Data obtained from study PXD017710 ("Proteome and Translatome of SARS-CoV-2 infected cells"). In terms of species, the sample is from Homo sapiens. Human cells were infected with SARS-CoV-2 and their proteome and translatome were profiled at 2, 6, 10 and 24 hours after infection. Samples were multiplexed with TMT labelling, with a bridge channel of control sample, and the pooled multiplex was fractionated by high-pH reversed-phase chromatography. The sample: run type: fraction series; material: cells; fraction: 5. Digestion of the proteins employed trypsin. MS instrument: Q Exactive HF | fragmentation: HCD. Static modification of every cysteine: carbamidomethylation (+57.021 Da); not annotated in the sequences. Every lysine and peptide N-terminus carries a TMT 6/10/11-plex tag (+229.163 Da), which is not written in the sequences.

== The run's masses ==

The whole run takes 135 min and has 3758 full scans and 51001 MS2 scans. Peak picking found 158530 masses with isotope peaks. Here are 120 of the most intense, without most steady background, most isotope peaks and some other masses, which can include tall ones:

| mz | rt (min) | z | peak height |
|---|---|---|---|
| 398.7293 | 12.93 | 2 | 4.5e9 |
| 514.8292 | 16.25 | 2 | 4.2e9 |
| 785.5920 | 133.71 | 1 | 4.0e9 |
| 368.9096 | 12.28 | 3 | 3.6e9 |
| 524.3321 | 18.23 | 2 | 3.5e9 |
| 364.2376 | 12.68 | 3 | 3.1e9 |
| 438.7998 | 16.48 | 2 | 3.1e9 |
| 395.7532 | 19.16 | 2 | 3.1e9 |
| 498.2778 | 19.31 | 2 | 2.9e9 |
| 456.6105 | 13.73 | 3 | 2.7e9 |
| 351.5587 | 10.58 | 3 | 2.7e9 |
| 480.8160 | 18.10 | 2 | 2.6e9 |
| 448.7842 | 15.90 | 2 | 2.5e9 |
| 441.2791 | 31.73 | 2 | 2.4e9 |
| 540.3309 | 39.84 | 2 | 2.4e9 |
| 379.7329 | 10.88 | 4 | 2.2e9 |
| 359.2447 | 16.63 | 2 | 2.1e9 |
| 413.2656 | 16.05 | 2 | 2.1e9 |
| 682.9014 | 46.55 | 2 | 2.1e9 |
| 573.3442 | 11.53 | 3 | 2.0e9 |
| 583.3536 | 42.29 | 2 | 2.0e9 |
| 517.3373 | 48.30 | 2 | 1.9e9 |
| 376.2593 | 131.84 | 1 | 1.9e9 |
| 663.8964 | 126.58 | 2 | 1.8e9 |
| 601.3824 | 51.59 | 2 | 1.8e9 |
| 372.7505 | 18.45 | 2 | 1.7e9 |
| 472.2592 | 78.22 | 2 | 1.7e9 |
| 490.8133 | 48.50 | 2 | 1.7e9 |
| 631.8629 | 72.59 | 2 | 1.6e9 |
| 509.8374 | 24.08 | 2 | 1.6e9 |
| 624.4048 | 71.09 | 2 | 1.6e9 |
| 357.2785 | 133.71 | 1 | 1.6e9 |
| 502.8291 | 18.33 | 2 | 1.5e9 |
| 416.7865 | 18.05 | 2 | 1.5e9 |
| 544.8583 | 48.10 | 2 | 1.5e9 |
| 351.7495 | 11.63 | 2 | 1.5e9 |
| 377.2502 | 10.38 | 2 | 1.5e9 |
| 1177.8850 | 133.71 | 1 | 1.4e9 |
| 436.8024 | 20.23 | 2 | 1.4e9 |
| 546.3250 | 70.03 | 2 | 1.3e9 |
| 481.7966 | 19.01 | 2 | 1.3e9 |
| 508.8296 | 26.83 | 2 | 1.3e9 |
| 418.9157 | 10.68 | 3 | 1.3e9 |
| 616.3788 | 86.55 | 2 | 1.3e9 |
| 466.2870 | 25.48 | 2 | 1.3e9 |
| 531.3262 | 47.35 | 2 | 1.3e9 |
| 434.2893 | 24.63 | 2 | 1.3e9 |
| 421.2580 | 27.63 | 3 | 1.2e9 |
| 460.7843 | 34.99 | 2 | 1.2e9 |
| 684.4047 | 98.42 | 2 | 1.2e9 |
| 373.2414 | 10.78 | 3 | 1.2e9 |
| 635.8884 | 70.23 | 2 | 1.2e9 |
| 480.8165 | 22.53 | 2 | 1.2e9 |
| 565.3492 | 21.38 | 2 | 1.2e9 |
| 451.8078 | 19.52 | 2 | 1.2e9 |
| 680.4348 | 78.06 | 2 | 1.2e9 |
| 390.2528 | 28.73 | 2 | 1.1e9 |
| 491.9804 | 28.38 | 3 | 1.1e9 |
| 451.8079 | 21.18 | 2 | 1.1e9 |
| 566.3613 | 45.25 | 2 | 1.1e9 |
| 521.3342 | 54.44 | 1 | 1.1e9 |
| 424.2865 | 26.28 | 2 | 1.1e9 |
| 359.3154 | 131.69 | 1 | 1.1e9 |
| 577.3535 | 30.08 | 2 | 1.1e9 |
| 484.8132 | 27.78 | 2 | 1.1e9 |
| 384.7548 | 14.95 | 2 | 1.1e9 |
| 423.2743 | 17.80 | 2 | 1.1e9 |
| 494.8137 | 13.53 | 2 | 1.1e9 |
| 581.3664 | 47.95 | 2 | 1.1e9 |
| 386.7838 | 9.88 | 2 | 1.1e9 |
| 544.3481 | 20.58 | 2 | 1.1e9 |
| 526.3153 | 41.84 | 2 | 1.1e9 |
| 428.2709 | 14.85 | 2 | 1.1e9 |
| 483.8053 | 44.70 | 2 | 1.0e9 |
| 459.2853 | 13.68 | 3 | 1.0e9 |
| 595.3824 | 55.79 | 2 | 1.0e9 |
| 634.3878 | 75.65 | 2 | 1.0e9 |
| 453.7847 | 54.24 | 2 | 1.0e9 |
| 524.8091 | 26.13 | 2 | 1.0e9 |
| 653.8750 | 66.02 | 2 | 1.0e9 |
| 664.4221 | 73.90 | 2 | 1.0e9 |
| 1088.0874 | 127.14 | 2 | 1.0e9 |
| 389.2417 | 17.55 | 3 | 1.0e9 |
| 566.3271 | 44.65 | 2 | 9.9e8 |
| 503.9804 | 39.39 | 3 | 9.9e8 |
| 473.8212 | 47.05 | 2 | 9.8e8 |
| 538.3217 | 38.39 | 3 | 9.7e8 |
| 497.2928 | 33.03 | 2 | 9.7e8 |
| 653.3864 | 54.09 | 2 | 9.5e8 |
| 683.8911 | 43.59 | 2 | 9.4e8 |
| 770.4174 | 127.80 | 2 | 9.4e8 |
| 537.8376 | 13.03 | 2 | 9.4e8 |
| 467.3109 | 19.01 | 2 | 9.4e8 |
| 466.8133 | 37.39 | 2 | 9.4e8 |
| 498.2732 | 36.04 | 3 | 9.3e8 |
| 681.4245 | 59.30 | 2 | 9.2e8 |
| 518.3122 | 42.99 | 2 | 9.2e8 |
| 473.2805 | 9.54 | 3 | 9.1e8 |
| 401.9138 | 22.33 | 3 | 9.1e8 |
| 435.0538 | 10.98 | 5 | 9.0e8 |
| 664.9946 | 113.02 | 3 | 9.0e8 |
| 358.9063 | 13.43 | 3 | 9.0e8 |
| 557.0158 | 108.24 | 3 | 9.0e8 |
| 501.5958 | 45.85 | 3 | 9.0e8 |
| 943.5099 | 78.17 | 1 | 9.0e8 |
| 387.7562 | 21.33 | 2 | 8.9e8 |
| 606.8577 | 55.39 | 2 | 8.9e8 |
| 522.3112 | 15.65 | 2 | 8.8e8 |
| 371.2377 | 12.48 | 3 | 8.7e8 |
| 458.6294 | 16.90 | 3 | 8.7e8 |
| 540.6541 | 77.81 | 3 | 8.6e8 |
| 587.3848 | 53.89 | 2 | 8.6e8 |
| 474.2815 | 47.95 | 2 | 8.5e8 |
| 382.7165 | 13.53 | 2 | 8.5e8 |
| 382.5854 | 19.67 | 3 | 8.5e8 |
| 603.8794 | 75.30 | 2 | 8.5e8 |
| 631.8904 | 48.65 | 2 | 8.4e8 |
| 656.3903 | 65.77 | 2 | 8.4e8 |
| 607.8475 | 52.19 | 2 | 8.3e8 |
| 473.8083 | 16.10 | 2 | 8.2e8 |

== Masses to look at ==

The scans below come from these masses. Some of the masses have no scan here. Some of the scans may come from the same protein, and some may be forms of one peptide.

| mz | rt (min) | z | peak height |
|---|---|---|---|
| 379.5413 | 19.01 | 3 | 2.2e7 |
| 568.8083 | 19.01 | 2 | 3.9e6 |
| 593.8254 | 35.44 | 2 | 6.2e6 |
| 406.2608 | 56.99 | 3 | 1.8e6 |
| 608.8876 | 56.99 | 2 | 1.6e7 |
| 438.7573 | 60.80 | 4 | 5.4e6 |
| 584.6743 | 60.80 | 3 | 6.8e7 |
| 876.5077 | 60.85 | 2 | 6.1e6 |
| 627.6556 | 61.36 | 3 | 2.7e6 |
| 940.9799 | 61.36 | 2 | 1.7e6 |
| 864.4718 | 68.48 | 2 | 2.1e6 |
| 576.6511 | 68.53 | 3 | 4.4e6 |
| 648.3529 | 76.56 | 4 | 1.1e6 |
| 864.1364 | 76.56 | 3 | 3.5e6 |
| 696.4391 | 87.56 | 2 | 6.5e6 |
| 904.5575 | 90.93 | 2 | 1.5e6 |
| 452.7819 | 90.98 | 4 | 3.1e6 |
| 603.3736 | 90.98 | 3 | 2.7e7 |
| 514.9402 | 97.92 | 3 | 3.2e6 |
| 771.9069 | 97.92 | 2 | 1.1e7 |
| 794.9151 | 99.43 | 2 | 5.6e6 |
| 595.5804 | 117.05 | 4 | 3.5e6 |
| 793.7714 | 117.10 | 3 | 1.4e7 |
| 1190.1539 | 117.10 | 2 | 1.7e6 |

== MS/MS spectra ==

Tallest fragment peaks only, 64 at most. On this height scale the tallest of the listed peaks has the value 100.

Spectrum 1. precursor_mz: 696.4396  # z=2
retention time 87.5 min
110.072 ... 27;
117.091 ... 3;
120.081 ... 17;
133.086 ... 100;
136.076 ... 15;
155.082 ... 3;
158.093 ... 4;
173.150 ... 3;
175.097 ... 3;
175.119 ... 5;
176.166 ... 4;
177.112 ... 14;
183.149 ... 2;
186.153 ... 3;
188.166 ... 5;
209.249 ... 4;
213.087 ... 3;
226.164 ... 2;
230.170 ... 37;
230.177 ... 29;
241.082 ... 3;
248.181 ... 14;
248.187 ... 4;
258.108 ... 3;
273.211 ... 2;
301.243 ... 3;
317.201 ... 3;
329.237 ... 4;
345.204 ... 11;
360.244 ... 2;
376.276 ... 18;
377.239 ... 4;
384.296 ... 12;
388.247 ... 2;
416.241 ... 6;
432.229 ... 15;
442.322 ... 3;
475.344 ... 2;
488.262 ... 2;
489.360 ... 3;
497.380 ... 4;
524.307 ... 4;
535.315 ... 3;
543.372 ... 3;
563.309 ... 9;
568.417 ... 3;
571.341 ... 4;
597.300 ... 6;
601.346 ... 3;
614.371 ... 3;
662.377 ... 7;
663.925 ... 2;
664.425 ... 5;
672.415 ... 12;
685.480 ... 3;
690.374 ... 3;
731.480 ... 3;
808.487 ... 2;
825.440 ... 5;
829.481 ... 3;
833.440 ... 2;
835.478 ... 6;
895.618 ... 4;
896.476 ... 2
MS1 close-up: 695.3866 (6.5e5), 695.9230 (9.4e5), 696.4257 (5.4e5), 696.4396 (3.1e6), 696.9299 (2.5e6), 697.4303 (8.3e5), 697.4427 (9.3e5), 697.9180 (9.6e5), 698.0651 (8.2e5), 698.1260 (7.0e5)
Top hit: unassigned

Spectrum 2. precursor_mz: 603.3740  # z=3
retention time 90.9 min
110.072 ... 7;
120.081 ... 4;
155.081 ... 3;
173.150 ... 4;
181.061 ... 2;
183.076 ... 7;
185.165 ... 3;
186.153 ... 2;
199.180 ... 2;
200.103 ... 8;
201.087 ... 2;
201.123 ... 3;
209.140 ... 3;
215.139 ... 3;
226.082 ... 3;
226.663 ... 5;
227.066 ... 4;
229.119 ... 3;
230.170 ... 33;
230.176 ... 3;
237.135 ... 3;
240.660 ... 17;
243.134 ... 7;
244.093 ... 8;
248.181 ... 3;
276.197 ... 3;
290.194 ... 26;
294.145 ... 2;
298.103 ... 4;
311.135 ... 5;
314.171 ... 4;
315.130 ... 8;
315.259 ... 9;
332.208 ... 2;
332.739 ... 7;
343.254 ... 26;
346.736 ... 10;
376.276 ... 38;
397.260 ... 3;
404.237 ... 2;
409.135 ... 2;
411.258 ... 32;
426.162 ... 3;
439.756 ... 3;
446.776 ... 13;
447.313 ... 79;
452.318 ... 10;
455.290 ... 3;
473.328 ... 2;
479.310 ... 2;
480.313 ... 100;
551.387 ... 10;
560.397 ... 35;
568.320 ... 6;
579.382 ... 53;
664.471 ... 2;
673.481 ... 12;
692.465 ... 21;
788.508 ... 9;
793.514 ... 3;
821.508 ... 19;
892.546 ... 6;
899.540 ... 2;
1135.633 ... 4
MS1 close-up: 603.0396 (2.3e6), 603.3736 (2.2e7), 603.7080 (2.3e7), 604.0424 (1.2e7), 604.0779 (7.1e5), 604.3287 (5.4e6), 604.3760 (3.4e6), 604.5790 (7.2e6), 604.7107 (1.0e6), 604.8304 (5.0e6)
Top hit: IHVLEAQDLIAK, 0.99
From: Extended synaptotagmin-1 (ESYT1, Q9BSJ8)
Fragment annotation: {"immonium H": 110.072, "int. EA-H2O": 183.076, "int. AQ": 200.103, "int. EA": 201.087, "int. DL-CO": 201.123, "int. HV-CO": 209.140, "int. LE-CO": 215.139, "int. DL": 229.119, "tag ion": 230.170, "int. HV": 237.135, "b2++": 240.660, "int. LE": 243.134, "int. QD": 244.093, "b3++": 290.194, "int. LEA": 314.171, "int. AQD": 315.130, "a1": 315.259, "b1": 343.254, "b4++": 346.736, "y1": 376.276, "b5++": 411.258, "b6++": 446.776, "y2": 447.313, "a2": 452.318, "b2": 480.313, "a3": 551.387, "y3": 560.397, "b8++": 568.320, "b3": 579.382, "a4": 664.471, "y4": 673.481, "b4": 692.465, "y5": 788.508, "a5": 793.514, "b5": 821.508, "b6": 892.546, "y6-NH3": 899.540, "b8": 1135.633}

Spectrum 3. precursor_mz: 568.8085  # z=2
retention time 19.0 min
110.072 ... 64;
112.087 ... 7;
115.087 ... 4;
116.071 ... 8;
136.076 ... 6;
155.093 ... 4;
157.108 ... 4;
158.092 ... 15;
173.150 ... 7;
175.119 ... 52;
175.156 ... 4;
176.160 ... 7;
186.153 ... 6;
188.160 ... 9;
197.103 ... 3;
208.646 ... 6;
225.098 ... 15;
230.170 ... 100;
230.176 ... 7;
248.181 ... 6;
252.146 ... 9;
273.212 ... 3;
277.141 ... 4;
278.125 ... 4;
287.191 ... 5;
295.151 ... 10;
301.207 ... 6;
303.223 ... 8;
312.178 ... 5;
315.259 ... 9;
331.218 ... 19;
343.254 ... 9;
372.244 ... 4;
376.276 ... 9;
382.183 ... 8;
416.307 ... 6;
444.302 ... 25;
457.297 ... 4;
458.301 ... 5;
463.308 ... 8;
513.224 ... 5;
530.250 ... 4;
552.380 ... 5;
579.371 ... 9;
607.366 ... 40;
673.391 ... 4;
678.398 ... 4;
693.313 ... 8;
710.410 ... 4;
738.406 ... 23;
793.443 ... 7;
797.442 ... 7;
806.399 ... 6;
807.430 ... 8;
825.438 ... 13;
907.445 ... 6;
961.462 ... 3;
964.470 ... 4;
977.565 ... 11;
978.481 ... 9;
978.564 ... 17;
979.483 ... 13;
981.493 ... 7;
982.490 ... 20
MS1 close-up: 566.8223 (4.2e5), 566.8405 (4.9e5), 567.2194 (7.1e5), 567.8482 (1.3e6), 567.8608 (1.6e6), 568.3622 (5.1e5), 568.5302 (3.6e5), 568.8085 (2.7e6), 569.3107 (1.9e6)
Top hit: TLYMSHR, 0.99
From: Extended synaptotagmin-1 (ESYT1, Q9BSJ8)
Fragment annotation: {"immonium H": 110.072, "immonium R-NH3": 112.087, "immonium Y": 136.076, "y1-H2O": 157.108, "y1-NH3": 158.092, "y1": 175.119, "int. SH-CO": 197.103, "int. SH": 225.098, "tag ion": 230.170, "y2-NH3": 295.151, "a1": 303.223, "y2": 312.178, "b1": 331.218, "y3-NH3": 382.183, "a2": 416.307, "b2": 444.302, "y4-NH3": 513.224, "y4": 530.250, "a3": 579.371, "b3": 607.366, "y5": 693.313, "a4": 710.410, "b4": 738.406, "a5": 797.442, "y6": 806.399, "b5-H2O": 807.430, "b5": 825.438}

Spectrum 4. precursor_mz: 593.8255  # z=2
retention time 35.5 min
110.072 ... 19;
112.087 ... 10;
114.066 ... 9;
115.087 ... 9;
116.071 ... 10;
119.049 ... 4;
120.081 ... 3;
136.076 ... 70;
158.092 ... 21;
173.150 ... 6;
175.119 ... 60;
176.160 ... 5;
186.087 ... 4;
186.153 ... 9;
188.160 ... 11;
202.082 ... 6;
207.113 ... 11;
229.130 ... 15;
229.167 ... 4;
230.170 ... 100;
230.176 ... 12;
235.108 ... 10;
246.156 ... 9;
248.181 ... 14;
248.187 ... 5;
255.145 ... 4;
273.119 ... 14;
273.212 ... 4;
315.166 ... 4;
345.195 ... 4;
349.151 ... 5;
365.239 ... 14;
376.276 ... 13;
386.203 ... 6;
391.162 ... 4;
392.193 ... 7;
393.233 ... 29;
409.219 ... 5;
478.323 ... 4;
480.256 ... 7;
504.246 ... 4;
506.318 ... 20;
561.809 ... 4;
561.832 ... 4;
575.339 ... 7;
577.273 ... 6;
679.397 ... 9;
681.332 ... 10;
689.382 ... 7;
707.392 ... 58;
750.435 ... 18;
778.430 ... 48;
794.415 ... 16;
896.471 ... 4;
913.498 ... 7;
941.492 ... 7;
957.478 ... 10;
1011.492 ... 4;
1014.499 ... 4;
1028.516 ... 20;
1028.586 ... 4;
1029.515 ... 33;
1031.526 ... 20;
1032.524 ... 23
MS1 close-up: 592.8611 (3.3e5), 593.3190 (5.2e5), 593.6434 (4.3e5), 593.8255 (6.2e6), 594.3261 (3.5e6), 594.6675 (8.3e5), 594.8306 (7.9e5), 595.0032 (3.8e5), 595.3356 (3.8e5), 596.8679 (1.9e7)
Top hit: YLSNAYAR, 0.99
From: Chloride intracellular channel protein 1 (CLIC1, O00299)
Fragment annotation: {"immonium R-NH3": 112.087, "immonium Y": 136.076, "y1-NH3": 158.092, "y1": 175.119, "int. NA": 186.087, "int. SN": 202.082, "int. AY-CO": 207.113, "y2-NH3": 229.130, "tag ion": 230.170, "int. AY": 235.108, "y2": 246.156, "int. SNA": 273.119, "int. LSN": 315.166, "int. NAY": 349.151, "a1": 365.239, "int. LSNA": 386.203, "y3-NH3": 392.193, "b1": 393.233, "y3": 409.219, "a2": 478.323, "y4": 480.256, "b2": 506.318, "b3-H2O": 575.339, "y5-NH3": 577.273, "a4": 679.397, "y6": 681.332, "b4-H2O": 689.382, "b4": 707.392, "a5": 750.435, "b5": 778.430, "y7": 794.415, "a6": 913.498, "b6": 941.492}

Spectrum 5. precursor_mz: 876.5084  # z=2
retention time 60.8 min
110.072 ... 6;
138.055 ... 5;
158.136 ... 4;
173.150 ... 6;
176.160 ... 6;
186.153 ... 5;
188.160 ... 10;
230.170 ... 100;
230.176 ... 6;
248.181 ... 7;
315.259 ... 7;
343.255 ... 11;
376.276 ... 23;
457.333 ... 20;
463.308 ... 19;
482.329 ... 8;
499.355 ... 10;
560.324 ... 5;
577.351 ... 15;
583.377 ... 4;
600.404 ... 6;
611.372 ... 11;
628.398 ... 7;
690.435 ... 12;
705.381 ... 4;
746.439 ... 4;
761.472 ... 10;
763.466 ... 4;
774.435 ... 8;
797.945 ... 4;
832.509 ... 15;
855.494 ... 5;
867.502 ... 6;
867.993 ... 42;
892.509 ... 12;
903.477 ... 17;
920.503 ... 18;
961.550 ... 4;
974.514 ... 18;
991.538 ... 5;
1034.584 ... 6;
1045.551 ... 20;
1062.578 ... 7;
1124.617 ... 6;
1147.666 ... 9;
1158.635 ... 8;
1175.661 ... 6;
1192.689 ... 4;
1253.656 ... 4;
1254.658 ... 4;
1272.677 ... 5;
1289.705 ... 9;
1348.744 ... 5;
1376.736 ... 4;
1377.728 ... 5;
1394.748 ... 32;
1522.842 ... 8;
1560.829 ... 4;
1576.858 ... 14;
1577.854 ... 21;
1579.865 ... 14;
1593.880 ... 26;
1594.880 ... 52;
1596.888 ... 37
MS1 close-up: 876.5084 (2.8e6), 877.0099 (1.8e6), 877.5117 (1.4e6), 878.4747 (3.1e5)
Top hit: LREYEAALNSK, 0.99
From: Lamin-B1 (LMNB1, P20700)
Fragment annotation: {"tag ion": 230.170, "a1": 315.259, "b1": 343.255, "y1": 376.276, "y2": 463.308, "b2-NH3": 482.329, "b2": 499.355, "y3-NH3": 560.324, "y3": 577.351, "a3": 600.404, "b3-NH3": 611.372, "b3": 628.398, "y4": 690.435, "y10++": 705.381, "y5": 761.472, "b4-NH3": 774.435, "y6": 832.509, "p-H2O++": 867.502, "p-NH3++": 867.993, "a5": 892.509, "b5-NH3": 903.477, "b5": 920.503, "y7": 961.550, "b6-NH3": 974.514, "b6": 991.538, "a7": 1034.584, "b7-NH3": 1045.551, "b7": 1062.578, "y8": 1124.617, "a8": 1147.666, "b8-NH3": 1158.635, "b8": 1175.661, "y9": 1253.656, "y9 isotope": 1254.658, "b9-NH3": 1272.677, "b9": 1289.705, "a10": 1348.744, "b10": 1376.736, "b10 isotope": 1377.728}

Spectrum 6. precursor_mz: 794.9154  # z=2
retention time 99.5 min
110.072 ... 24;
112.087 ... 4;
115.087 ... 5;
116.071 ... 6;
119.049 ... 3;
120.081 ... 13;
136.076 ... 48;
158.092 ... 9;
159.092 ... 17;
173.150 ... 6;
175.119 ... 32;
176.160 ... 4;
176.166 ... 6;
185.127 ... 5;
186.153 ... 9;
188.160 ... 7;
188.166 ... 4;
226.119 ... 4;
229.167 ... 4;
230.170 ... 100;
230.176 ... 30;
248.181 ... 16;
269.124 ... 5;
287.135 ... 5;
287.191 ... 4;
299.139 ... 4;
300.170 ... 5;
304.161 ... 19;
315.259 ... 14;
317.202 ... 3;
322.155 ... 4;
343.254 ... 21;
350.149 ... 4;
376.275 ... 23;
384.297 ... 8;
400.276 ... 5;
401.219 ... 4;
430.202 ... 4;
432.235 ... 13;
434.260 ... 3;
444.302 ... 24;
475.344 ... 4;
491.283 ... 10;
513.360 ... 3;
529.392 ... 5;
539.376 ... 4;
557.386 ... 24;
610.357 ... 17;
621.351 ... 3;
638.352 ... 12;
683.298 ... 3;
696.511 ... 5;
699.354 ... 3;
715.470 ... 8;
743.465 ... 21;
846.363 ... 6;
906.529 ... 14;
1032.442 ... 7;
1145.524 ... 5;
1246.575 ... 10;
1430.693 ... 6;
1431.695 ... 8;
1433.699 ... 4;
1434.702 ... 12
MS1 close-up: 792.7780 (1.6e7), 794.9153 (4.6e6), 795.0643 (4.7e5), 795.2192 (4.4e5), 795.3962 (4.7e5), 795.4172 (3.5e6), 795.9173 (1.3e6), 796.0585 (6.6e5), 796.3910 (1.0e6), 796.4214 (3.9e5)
Top hit: LTLWYYSEER, 0.99
From: Extended synaptotagmin-1 (ESYT1, Q9BSJ8)
Fragment annotation: {"immonium R-NH3": 112.087, "immonium Y": 136.076, "y1-NH3": 158.092, "immonium W": 159.092, "y1": 175.119, "tag ion": 230.170, "y2-NH3": 287.135, "y2": 304.161, "a1": 315.259, "b1": 343.254, "int. TLW": 401.219, "b2": 444.302, "a3": 529.392, "b3-H2O": 539.376, "b3": 557.386, "y5": 683.298, "a4": 715.470, "b4": 743.465, "y6": 846.363, "b5": 906.529, "y7": 1032.442, "y8": 1145.524, "y9": 1246.575}

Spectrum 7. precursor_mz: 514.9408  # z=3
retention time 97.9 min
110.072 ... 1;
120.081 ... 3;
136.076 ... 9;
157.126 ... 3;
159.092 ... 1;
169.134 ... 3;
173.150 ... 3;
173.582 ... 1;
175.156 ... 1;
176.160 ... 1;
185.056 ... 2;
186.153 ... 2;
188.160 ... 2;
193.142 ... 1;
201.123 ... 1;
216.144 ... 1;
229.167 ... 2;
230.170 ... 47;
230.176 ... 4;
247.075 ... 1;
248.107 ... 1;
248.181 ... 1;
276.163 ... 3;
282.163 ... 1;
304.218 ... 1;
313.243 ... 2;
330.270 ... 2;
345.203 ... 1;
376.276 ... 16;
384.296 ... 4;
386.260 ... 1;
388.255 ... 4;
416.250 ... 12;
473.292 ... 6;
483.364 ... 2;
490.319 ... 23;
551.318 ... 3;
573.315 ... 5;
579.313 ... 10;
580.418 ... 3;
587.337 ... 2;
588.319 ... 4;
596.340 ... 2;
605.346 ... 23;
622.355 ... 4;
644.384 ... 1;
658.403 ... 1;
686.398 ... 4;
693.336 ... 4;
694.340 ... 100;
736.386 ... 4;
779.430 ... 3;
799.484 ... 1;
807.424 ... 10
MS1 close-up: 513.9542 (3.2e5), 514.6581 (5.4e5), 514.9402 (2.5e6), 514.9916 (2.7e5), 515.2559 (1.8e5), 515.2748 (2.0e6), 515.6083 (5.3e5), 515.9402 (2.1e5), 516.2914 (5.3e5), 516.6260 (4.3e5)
Top hit: WYDLMDNK, 0.99
From: Extended synaptotagmin-1 (ESYT1, Q9BSJ8)
Fragment annotation: {"immonium Y": 136.076, "immonium W": 159.092, "tag ion": 230.170, "int. MD": 247.075, "y1": 376.276, "a1": 388.255, "b1": 416.250, "y2-NH3": 473.292, "y2": 490.319, "a2": 551.318, "b2": 579.313, "y3-H2O": 587.337, "y3-NH3": 588.319, "y3": 605.346, "b3": 694.340, "y4": 736.386, "a4": 779.430, "b4": 807.424}

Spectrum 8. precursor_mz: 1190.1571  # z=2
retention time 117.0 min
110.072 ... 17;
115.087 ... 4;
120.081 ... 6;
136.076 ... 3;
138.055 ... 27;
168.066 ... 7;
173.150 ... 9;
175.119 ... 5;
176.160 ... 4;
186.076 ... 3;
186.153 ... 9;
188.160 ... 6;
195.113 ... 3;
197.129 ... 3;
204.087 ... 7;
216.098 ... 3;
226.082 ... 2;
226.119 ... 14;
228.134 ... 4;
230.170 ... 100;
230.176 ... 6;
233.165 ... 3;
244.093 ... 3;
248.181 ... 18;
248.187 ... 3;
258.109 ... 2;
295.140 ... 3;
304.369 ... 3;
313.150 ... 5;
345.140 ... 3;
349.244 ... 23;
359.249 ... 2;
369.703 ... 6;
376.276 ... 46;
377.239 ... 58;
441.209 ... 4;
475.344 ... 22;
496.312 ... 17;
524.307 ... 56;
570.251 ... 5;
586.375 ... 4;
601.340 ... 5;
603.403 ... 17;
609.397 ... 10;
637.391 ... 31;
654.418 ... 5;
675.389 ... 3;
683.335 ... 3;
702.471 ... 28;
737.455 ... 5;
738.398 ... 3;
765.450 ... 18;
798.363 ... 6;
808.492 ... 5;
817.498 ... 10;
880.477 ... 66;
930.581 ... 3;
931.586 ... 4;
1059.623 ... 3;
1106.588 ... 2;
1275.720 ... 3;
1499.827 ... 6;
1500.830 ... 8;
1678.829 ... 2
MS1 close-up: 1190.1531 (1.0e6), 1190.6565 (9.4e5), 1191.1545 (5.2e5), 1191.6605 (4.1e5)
Top hit: FFLQDPQSQELDVQVK, 0.99
From: Extended synaptotagmin-1 (ESYT1, Q9BSJ8)
Fragment annotation: {"immonium F": 120.081, "int. QS": 216.098, "int. PQ": 226.119, "int. VQ": 228.134, "tag ion": 230.170, "int. QD": 244.093, "int. QE": 258.109, "int. PQS-H2O": 295.140, "int. PQS": 313.150, "int. SQE": 345.140, "a1": 349.244, "y1-NH3": 359.249, "y1": 376.276, "b1": 377.239, "int. PQSQ": 441.209, "y2": 475.344, "a2": 496.312, "b2": 524.307, "int. PQSQE": 570.251, "y3-NH3": 586.375, "y3": 603.403, "a3": 609.397, "b3": 637.391, "int. PQSQEL": 683.335, "y4": 702.471, "a4": 737.455, "b4": 765.450, "y5": 817.498, "b5": 880.477, "y6": 930.581, "y7": 1059.623, "y11": 1499.827, "y11 isotope": 1500.830}

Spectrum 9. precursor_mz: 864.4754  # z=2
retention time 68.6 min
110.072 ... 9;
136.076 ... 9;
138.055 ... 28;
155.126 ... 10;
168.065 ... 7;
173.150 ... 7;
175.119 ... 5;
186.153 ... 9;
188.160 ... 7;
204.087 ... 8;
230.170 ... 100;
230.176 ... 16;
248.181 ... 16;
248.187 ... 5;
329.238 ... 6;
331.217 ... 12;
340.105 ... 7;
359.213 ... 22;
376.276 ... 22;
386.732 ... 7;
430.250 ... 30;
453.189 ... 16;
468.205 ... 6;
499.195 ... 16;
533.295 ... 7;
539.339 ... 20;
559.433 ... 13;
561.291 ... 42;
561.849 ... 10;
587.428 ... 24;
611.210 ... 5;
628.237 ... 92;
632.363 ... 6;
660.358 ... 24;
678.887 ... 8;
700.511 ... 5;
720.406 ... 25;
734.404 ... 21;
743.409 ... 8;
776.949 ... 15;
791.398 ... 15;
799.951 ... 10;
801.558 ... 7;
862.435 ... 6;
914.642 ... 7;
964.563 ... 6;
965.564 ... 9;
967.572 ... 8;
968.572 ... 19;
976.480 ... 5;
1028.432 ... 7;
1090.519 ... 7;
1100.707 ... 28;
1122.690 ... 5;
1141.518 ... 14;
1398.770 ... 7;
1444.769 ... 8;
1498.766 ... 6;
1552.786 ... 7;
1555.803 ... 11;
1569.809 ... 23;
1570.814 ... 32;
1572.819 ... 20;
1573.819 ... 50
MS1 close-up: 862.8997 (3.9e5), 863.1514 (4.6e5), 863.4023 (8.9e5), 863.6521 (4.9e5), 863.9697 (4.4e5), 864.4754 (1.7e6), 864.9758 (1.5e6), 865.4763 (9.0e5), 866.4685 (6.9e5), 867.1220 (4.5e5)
Top hit: KITIADCGQLE and a sodium ion in place of a proton (+21.982 Da), position not fixed by the fragments, 0.90
From: Peptidyl-prolyl cis-trans isomerase A (PPIA, P62937)
Fragment annotation: {"tag ion": 230.170, "y4": 468.205, "a1": 559.433, "b1": 587.428, "y5-NH3": 611.210, "y5": 628.237, "b2": 700.511, "b3": 801.558, "b4": 914.642, "y9": 1028.432, "b6": 1100.707, "y10": 1141.518}

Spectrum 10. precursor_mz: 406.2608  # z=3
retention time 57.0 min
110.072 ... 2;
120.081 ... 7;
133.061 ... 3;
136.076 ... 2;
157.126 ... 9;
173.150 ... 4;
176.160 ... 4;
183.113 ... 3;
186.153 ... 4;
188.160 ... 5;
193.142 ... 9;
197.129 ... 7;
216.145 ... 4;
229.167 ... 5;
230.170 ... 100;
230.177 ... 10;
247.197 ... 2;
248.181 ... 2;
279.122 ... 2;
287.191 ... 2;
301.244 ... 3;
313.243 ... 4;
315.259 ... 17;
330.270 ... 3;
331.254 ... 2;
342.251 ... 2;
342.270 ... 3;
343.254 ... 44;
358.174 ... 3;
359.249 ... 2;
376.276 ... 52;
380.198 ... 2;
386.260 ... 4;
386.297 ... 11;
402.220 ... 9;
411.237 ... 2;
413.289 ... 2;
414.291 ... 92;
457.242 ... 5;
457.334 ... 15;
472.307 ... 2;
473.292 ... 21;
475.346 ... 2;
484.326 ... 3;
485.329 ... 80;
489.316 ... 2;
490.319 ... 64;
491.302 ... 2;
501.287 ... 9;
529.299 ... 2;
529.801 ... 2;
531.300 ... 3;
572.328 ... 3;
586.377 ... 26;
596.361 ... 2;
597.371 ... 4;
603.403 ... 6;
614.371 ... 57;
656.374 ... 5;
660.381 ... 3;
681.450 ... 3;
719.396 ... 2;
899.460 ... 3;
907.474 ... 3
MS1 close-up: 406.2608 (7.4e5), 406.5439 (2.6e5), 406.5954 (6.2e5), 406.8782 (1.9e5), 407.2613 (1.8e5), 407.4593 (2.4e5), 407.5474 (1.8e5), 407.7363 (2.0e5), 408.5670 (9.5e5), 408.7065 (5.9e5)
Top hit: LAAELNK, 0.99
From: Propionyl-CoA carboxylase alpha chain, mitochondrial (PCCA, P05165) (or a close relative)
Fragment annotation: {"tag ion": 230.170, "a1": 315.259, "b1": 343.254, "y1-NH3": 359.249, "y1": 376.276, "a2": 386.297, "b2": 414.291, "a3": 457.334, "y2-H2O": 472.307, "y2-NH3": 473.292, "b3": 485.329, "y2": 490.319, "y3-NH3": 586.377, "b4-H2O": 596.361, "y3": 603.403, "b4": 614.371}

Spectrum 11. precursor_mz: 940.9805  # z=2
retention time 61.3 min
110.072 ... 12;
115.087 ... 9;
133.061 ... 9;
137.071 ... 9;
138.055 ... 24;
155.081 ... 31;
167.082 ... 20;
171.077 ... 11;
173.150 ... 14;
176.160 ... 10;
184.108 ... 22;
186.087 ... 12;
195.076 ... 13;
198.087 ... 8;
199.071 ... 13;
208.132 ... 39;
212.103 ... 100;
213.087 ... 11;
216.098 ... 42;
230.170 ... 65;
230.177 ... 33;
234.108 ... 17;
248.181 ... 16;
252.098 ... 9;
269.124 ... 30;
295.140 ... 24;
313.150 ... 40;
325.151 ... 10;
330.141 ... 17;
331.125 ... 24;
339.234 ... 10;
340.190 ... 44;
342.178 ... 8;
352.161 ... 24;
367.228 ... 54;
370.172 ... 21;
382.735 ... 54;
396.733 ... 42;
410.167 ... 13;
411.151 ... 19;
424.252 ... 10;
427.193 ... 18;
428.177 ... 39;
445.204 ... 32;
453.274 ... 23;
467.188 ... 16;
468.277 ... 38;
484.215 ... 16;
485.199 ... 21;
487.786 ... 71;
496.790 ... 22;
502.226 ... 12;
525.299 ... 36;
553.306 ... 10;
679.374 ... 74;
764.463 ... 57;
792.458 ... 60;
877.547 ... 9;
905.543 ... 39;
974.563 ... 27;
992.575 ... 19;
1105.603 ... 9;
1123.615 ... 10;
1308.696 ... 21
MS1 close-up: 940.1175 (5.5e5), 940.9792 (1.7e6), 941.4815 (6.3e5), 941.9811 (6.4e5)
Top hit: HTGPGILSMANAGPNTN, 0.99
From: Peptidyl-prolyl cis-trans isomerase A (PPIA, P62937)
Fragment annotation: {"immonium H": 110.072, "y1": 133.061, "int. GP": 155.081, "int. PN-CO": 184.108, "int. AN": 186.087, "int. PN": 212.103, "y2-H2O": 216.098, "tag ion": 230.170, "y2": 234.108, "int. GPN": 269.124, "int. PNT-H2O": 295.140, "int. PNT": 313.150, "y3-H2O": 330.141, "y3-NH3": 331.125, "a1": 339.234, "b1": 367.228, "int. GPNT": 370.172, "y4-H2O": 427.193, "y4-NH3": 428.177, "y4": 445.204, "b2": 468.277, "y5-H2O": 484.215, "y5-NH3": 485.199, "b8-H2O++": 487.786, "b8++": 496.790, "y5": 502.226, "b3": 525.299, "b9-H2O++": 553.306, "b5": 679.374, "a6": 764.463, "b6": 792.458, "a7": 877.547, "b7": 905.543, "b8-H2O": 974.563, "b8": 992.575, "b9-H2O": 1105.603, "b9": 1123.615, "b11": 1308.696}

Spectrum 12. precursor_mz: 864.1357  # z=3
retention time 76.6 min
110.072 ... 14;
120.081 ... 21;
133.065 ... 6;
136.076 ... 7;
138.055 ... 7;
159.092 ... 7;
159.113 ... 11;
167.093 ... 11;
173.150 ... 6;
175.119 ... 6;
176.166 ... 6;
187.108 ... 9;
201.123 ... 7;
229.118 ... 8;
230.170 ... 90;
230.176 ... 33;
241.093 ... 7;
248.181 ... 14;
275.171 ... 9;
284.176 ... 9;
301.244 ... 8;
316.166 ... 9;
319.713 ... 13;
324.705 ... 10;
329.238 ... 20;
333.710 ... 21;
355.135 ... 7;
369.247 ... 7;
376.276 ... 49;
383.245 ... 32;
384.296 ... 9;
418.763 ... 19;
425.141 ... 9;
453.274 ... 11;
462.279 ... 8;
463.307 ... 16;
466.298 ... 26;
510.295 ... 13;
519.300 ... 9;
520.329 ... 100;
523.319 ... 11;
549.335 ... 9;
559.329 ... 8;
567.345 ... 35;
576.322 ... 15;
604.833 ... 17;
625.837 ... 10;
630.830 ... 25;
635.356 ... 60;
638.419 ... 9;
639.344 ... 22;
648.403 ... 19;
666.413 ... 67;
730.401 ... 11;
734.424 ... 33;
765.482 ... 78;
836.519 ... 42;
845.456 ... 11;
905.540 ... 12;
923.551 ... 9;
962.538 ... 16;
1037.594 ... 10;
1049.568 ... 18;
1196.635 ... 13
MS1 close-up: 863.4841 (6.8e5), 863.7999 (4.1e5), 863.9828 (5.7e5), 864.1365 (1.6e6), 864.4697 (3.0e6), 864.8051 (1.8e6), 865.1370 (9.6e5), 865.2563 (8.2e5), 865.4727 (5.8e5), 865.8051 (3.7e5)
Top hit: VHTVVASNNGSVFSVEVDGSK, 0.99
From: Propionyl-CoA carboxylase alpha chain, mitochondrial (PCCA, P05165)
Fragment annotation: {"immonium H": 110.072, "immonium F": 120.081, "int. SV-CO": 159.113, "int. SV": 187.108, "int. TV": 201.123, "int. VE": 229.118, "tag ion": 230.170, "b3-H2O++": 275.171, "b3++": 284.176, "a1": 301.244, "b4-H2O++": 324.705, "b1": 329.238, "b4++": 333.710, "y1": 376.276, "b5++": 383.245, "b6++": 418.763, "b7-H2O++": 453.274, "b7++": 462.279, "y2": 463.307, "b2": 466.298, "b8-H2O++": 510.295, "b8++": 519.300, "y3": 520.329, "b3-H2O": 549.335, "b3": 567.345, "b9++": 576.322, "b10++": 604.833, "y4": 635.356, "a4": 638.419, "b11-H2O++": 639.344, "b4-H2O": 648.403, "b4": 666.413, "y5": 734.424, "b5": 765.482, "b6": 836.519, "y6-H2O": 845.456, "b7-H2O": 905.540, "b7": 923.551, "y7": 962.538, "b8": 1037.594, "y8": 1049.568, "y9": 1196.635}

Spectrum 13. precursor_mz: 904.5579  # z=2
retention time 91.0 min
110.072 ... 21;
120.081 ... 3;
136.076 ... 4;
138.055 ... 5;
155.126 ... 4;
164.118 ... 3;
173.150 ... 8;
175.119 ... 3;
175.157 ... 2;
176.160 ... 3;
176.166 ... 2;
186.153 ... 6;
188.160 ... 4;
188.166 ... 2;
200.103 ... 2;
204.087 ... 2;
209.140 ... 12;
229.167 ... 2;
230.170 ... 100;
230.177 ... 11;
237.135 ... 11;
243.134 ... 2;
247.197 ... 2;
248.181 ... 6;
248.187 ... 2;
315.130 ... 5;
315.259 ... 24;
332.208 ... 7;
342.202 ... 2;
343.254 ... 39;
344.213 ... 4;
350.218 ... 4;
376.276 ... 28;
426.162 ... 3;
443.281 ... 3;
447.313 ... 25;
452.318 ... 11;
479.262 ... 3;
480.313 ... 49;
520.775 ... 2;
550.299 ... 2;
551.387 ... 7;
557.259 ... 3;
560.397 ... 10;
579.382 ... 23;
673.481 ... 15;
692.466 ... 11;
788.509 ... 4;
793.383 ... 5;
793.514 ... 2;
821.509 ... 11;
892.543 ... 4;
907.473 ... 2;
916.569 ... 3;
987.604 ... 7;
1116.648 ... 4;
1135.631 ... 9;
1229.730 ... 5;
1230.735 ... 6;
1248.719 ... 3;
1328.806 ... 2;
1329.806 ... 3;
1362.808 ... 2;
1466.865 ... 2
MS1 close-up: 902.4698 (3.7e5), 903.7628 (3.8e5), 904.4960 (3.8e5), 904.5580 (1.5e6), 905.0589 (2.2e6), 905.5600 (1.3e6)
The same neutral mass as scan 2, at another charge and at about the same time. Recurring here: that scan's b5, b6, b8, y1, y2, y3, y4 and y5.
Top hit: IHVLEAQDLIAK, 0.99
From: Extended synaptotagmin-1 (ESYT1, Q9BSJ8)
Fragment annotation: {"immonium H": 110.072, "int. AQ": 200.103, "int. HV-CO": 209.140, "tag ion": 230.170, "int. HV": 237.135, "int. LE": 243.134, "int. AQD": 315.130, "a1": 315.259, "int. VLE": 342.202, "b1": 343.254, "int. HVL": 350.218, "y1": 376.276, "y2": 447.313, "a2": 452.318, "int. HVLE": 479.262, "b2": 480.313, "a3": 551.387, "y3": 560.397, "b3": 579.382, "y4": 673.481, "b4": 692.466, "y5": 788.509, "a5": 793.514, "b5": 821.509, "b6": 892.543, "y6": 916.569, "y7": 987.604, "y8": 1116.648, "b8": 1135.631, "y9": 1229.730, "y9 isotope": 1230.735, "b9": 1248.719, "y10": 1328.806, "y10 isotope": 1329.806}

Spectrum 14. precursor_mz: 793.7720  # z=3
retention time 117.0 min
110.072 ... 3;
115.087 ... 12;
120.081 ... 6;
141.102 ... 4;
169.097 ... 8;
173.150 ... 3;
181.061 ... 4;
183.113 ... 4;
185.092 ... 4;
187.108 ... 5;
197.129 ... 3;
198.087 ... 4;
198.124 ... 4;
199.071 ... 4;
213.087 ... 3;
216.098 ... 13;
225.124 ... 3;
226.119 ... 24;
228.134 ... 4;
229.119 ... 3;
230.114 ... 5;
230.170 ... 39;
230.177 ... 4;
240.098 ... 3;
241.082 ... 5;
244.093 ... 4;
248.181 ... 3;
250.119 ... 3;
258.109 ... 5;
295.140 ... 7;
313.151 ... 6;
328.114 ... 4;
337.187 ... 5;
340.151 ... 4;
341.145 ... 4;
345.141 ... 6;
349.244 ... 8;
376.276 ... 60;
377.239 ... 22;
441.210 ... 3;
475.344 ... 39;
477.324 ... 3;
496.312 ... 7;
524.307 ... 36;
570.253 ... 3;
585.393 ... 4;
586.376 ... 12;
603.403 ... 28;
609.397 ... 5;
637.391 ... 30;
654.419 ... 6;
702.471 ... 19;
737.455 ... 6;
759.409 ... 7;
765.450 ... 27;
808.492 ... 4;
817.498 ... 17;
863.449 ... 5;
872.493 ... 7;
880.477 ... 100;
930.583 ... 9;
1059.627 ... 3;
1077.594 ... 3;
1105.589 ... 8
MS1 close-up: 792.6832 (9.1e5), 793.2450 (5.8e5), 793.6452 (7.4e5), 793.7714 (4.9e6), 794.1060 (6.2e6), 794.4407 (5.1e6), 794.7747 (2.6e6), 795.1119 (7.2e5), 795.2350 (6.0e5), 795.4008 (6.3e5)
The same neutral mass as scan 8, in a different charge state and at about the same time. Recurring here: scan 8's b5, y1, y2, y3, y4, y5, y6 and y7.
Top hit: FFLQDPQSQELDVQVK, 0.99
From: Extended synaptotagmin-1 (ESYT1, Q9BSJ8)
Fragment annotation: {"immonium F": 120.081, "int. DP-CO": 185.092, "int. QS-H2O": 198.087, "int. PQ-CO": 198.124, "int. DP": 213.087, "int. QS": 216.098, "int. PQ": 226.119, "int. VQ": 228.134, "int. LD": 229.119, "int. QE-CO": 230.114, "tag ion": 230.170, "int. QE-H2O": 240.098, "int. QD": 244.093, "int. QE": 258.109, "int. PQS-H2O": 295.140, "int. PQS": 313.151, "int. QDP": 341.145, "int. SQE": 345.141, "a1": 349.244, "y1": 376.276, "b1": 377.239, "int. PQSQ": 441.210, "y2": 475.344, "a2": 496.312, "b2": 524.307, "int. PQSQE": 570.253, "y3-H2O": 585.393, "y3-NH3": 586.376, "y3": 603.403, "a3": 609.397, "b3": 637.391, "y4": 702.471, "a4": 737.455, "b4": 765.450, "y5": 817.498, "b5-NH3": 863.449, "b5": 880.477, "y6": 930.583, "y7": 1059.627, "a7": 1077.594, "b7": 1105.589}

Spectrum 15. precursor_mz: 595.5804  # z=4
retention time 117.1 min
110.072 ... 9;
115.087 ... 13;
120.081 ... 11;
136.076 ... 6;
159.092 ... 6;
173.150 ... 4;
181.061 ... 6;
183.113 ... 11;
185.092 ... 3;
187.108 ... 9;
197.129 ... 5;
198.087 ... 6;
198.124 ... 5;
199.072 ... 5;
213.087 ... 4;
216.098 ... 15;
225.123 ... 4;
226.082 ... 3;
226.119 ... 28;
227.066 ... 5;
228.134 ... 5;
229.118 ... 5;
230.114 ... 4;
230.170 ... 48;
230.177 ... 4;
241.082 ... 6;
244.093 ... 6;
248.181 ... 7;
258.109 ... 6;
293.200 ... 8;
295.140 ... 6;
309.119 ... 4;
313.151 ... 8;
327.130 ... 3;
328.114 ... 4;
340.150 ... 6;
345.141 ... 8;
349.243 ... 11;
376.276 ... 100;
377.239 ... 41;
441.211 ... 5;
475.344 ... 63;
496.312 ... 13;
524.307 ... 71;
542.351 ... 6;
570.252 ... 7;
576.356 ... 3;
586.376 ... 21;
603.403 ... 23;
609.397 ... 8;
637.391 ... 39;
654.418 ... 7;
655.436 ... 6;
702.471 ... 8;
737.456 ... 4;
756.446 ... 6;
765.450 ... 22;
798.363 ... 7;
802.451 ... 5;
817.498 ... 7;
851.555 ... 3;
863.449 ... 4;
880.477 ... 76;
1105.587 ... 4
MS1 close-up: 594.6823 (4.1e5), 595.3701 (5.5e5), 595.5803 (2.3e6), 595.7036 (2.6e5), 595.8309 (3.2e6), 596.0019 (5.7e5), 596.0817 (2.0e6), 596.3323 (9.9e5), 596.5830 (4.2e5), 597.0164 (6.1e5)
Same neutral mass as scan 14, at another charge and at about the same time. Recurring here: scan 14's b4, b5, b7, y1, y2, y3, y4 and y5.
Top hit: FFLQDPQSQELDVQVK, 0.99
From: Extended synaptotagmin-1 (ESYT1, Q9BSJ8)
Fragment annotation: {"immonium F": 120.081, "int. DP-CO": 185.092, "int. QS-H2O": 198.087, "int. PQ-CO": 198.124, "int. DP": 213.087, "int. QS": 216.098, "int. PQ": 226.119, "int. VQ": 228.134, "int. LD": 229.118, "int. QE-CO": 230.114, "tag ion": 230.170, "int. QD": 244.093, "int. QE": 258.109, "int. PQS-H2O": 295.140, "int. PQS": 313.151, "int. SQE-H2O": 327.130, "int. SQE": 345.141, "a1": 349.243, "y1": 376.276, "b1": 377.239, "int. PQSQ": 441.211, "y2": 475.344, "a2": 496.312, "b2": 524.307, "int. PQSQE": 570.252, "y3-NH3": 586.376, "y3": 603.403, "a3": 609.397, "b3": 637.391, "y4": 702.471, "a4": 737.456, "b4": 765.450, "y5": 817.498, "b5-NH3": 863.449, "b5": 880.477, "b7": 1105.587}
Probably co-isolated: AVAALLTIPEAEK [z=3] - b4 542.351, y3 576.356, b5 655.436, y5 802.451

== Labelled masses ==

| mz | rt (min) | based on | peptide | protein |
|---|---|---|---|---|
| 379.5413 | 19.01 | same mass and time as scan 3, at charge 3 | TLYMSHR | ESYT1 |
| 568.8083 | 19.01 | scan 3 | TLYMSHR | ESYT1 |
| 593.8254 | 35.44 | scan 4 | YLSNAYAR | CLIC1 |
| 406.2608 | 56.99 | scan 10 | LAAELNK | PCCA (or a close relative) |
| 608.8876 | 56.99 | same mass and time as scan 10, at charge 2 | LAAELNK | PCCA (or a close relative) |
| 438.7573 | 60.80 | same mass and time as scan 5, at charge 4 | LREYEAALNSK | LMNB1 |
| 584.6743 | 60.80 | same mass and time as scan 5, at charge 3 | LREYEAALNSK | LMNB1 |
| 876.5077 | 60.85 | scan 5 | LREYEAALNSK | LMNB1 |
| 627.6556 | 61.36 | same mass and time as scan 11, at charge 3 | HTGPGILSMANAGPNTN | PPIA |
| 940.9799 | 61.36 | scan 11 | HTGPGILSMANAGPNTN | PPIA |
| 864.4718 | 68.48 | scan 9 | KITIADCGQLE with a sodium ion in place of a proton (+21.982 Da); the site is not settled | PPIA |
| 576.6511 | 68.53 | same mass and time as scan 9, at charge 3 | KITIADCGQLE, carrying a sodium ion in place of a proton (+21.982 Da) at an undetermined site | PPIA |
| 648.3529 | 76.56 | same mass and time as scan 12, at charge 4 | VHTVVASNNGSVFSVEVDGSK | PCCA |
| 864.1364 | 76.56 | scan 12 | VHTVVASNNGSVFSVEVDGSK | PCCA |
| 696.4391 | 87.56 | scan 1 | not assigned | - |
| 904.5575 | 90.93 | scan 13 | IHVLEAQDLIAK | ESYT1 |
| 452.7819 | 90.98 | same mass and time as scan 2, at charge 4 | IHVLEAQDLIAK | ESYT1 |
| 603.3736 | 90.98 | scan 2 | IHVLEAQDLIAK | ESYT1 |
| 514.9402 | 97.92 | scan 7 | WYDLMDNK | ESYT1 |
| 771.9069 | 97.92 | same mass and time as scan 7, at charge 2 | WYDLMDNK | ESYT1 |
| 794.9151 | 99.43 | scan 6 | LTLWYYSEER | ESYT1 |
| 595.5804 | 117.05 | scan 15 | FFLQDPQSQELDVQVK | ESYT1 |
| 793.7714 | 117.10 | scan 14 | FFLQDPQSQELDVQVK | ESYT1 |
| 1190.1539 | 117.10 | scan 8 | FFLQDPQSQELDVQVK | ESYT1 |

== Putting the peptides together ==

- Scans 2, 3, 6, 7, 8, 13, 14 and 15: 5 peptides of Extended synaptotagmin-1 (ESYT1, Q9BSJ8). These scans cover residues 119-125, 531-546, 651-662, 977-986 and 1092-1099 of its 1104 residues.
- Scans 9 and 11: 2 peptides of Peptidyl-prolyl cis-trans isomerase A (PPIA, P62937). These scans cover residues 92-108 and 155-165 of its 165 residues.
- Scans 10 and 12: 2 peptides of Propionyl-CoA carboxylase alpha chain, mitochondrial (PCCA, P05165). These scans cover residues 569-589 and 642-648 of its 728 residues. 1 of the peptides could also come from a close relative.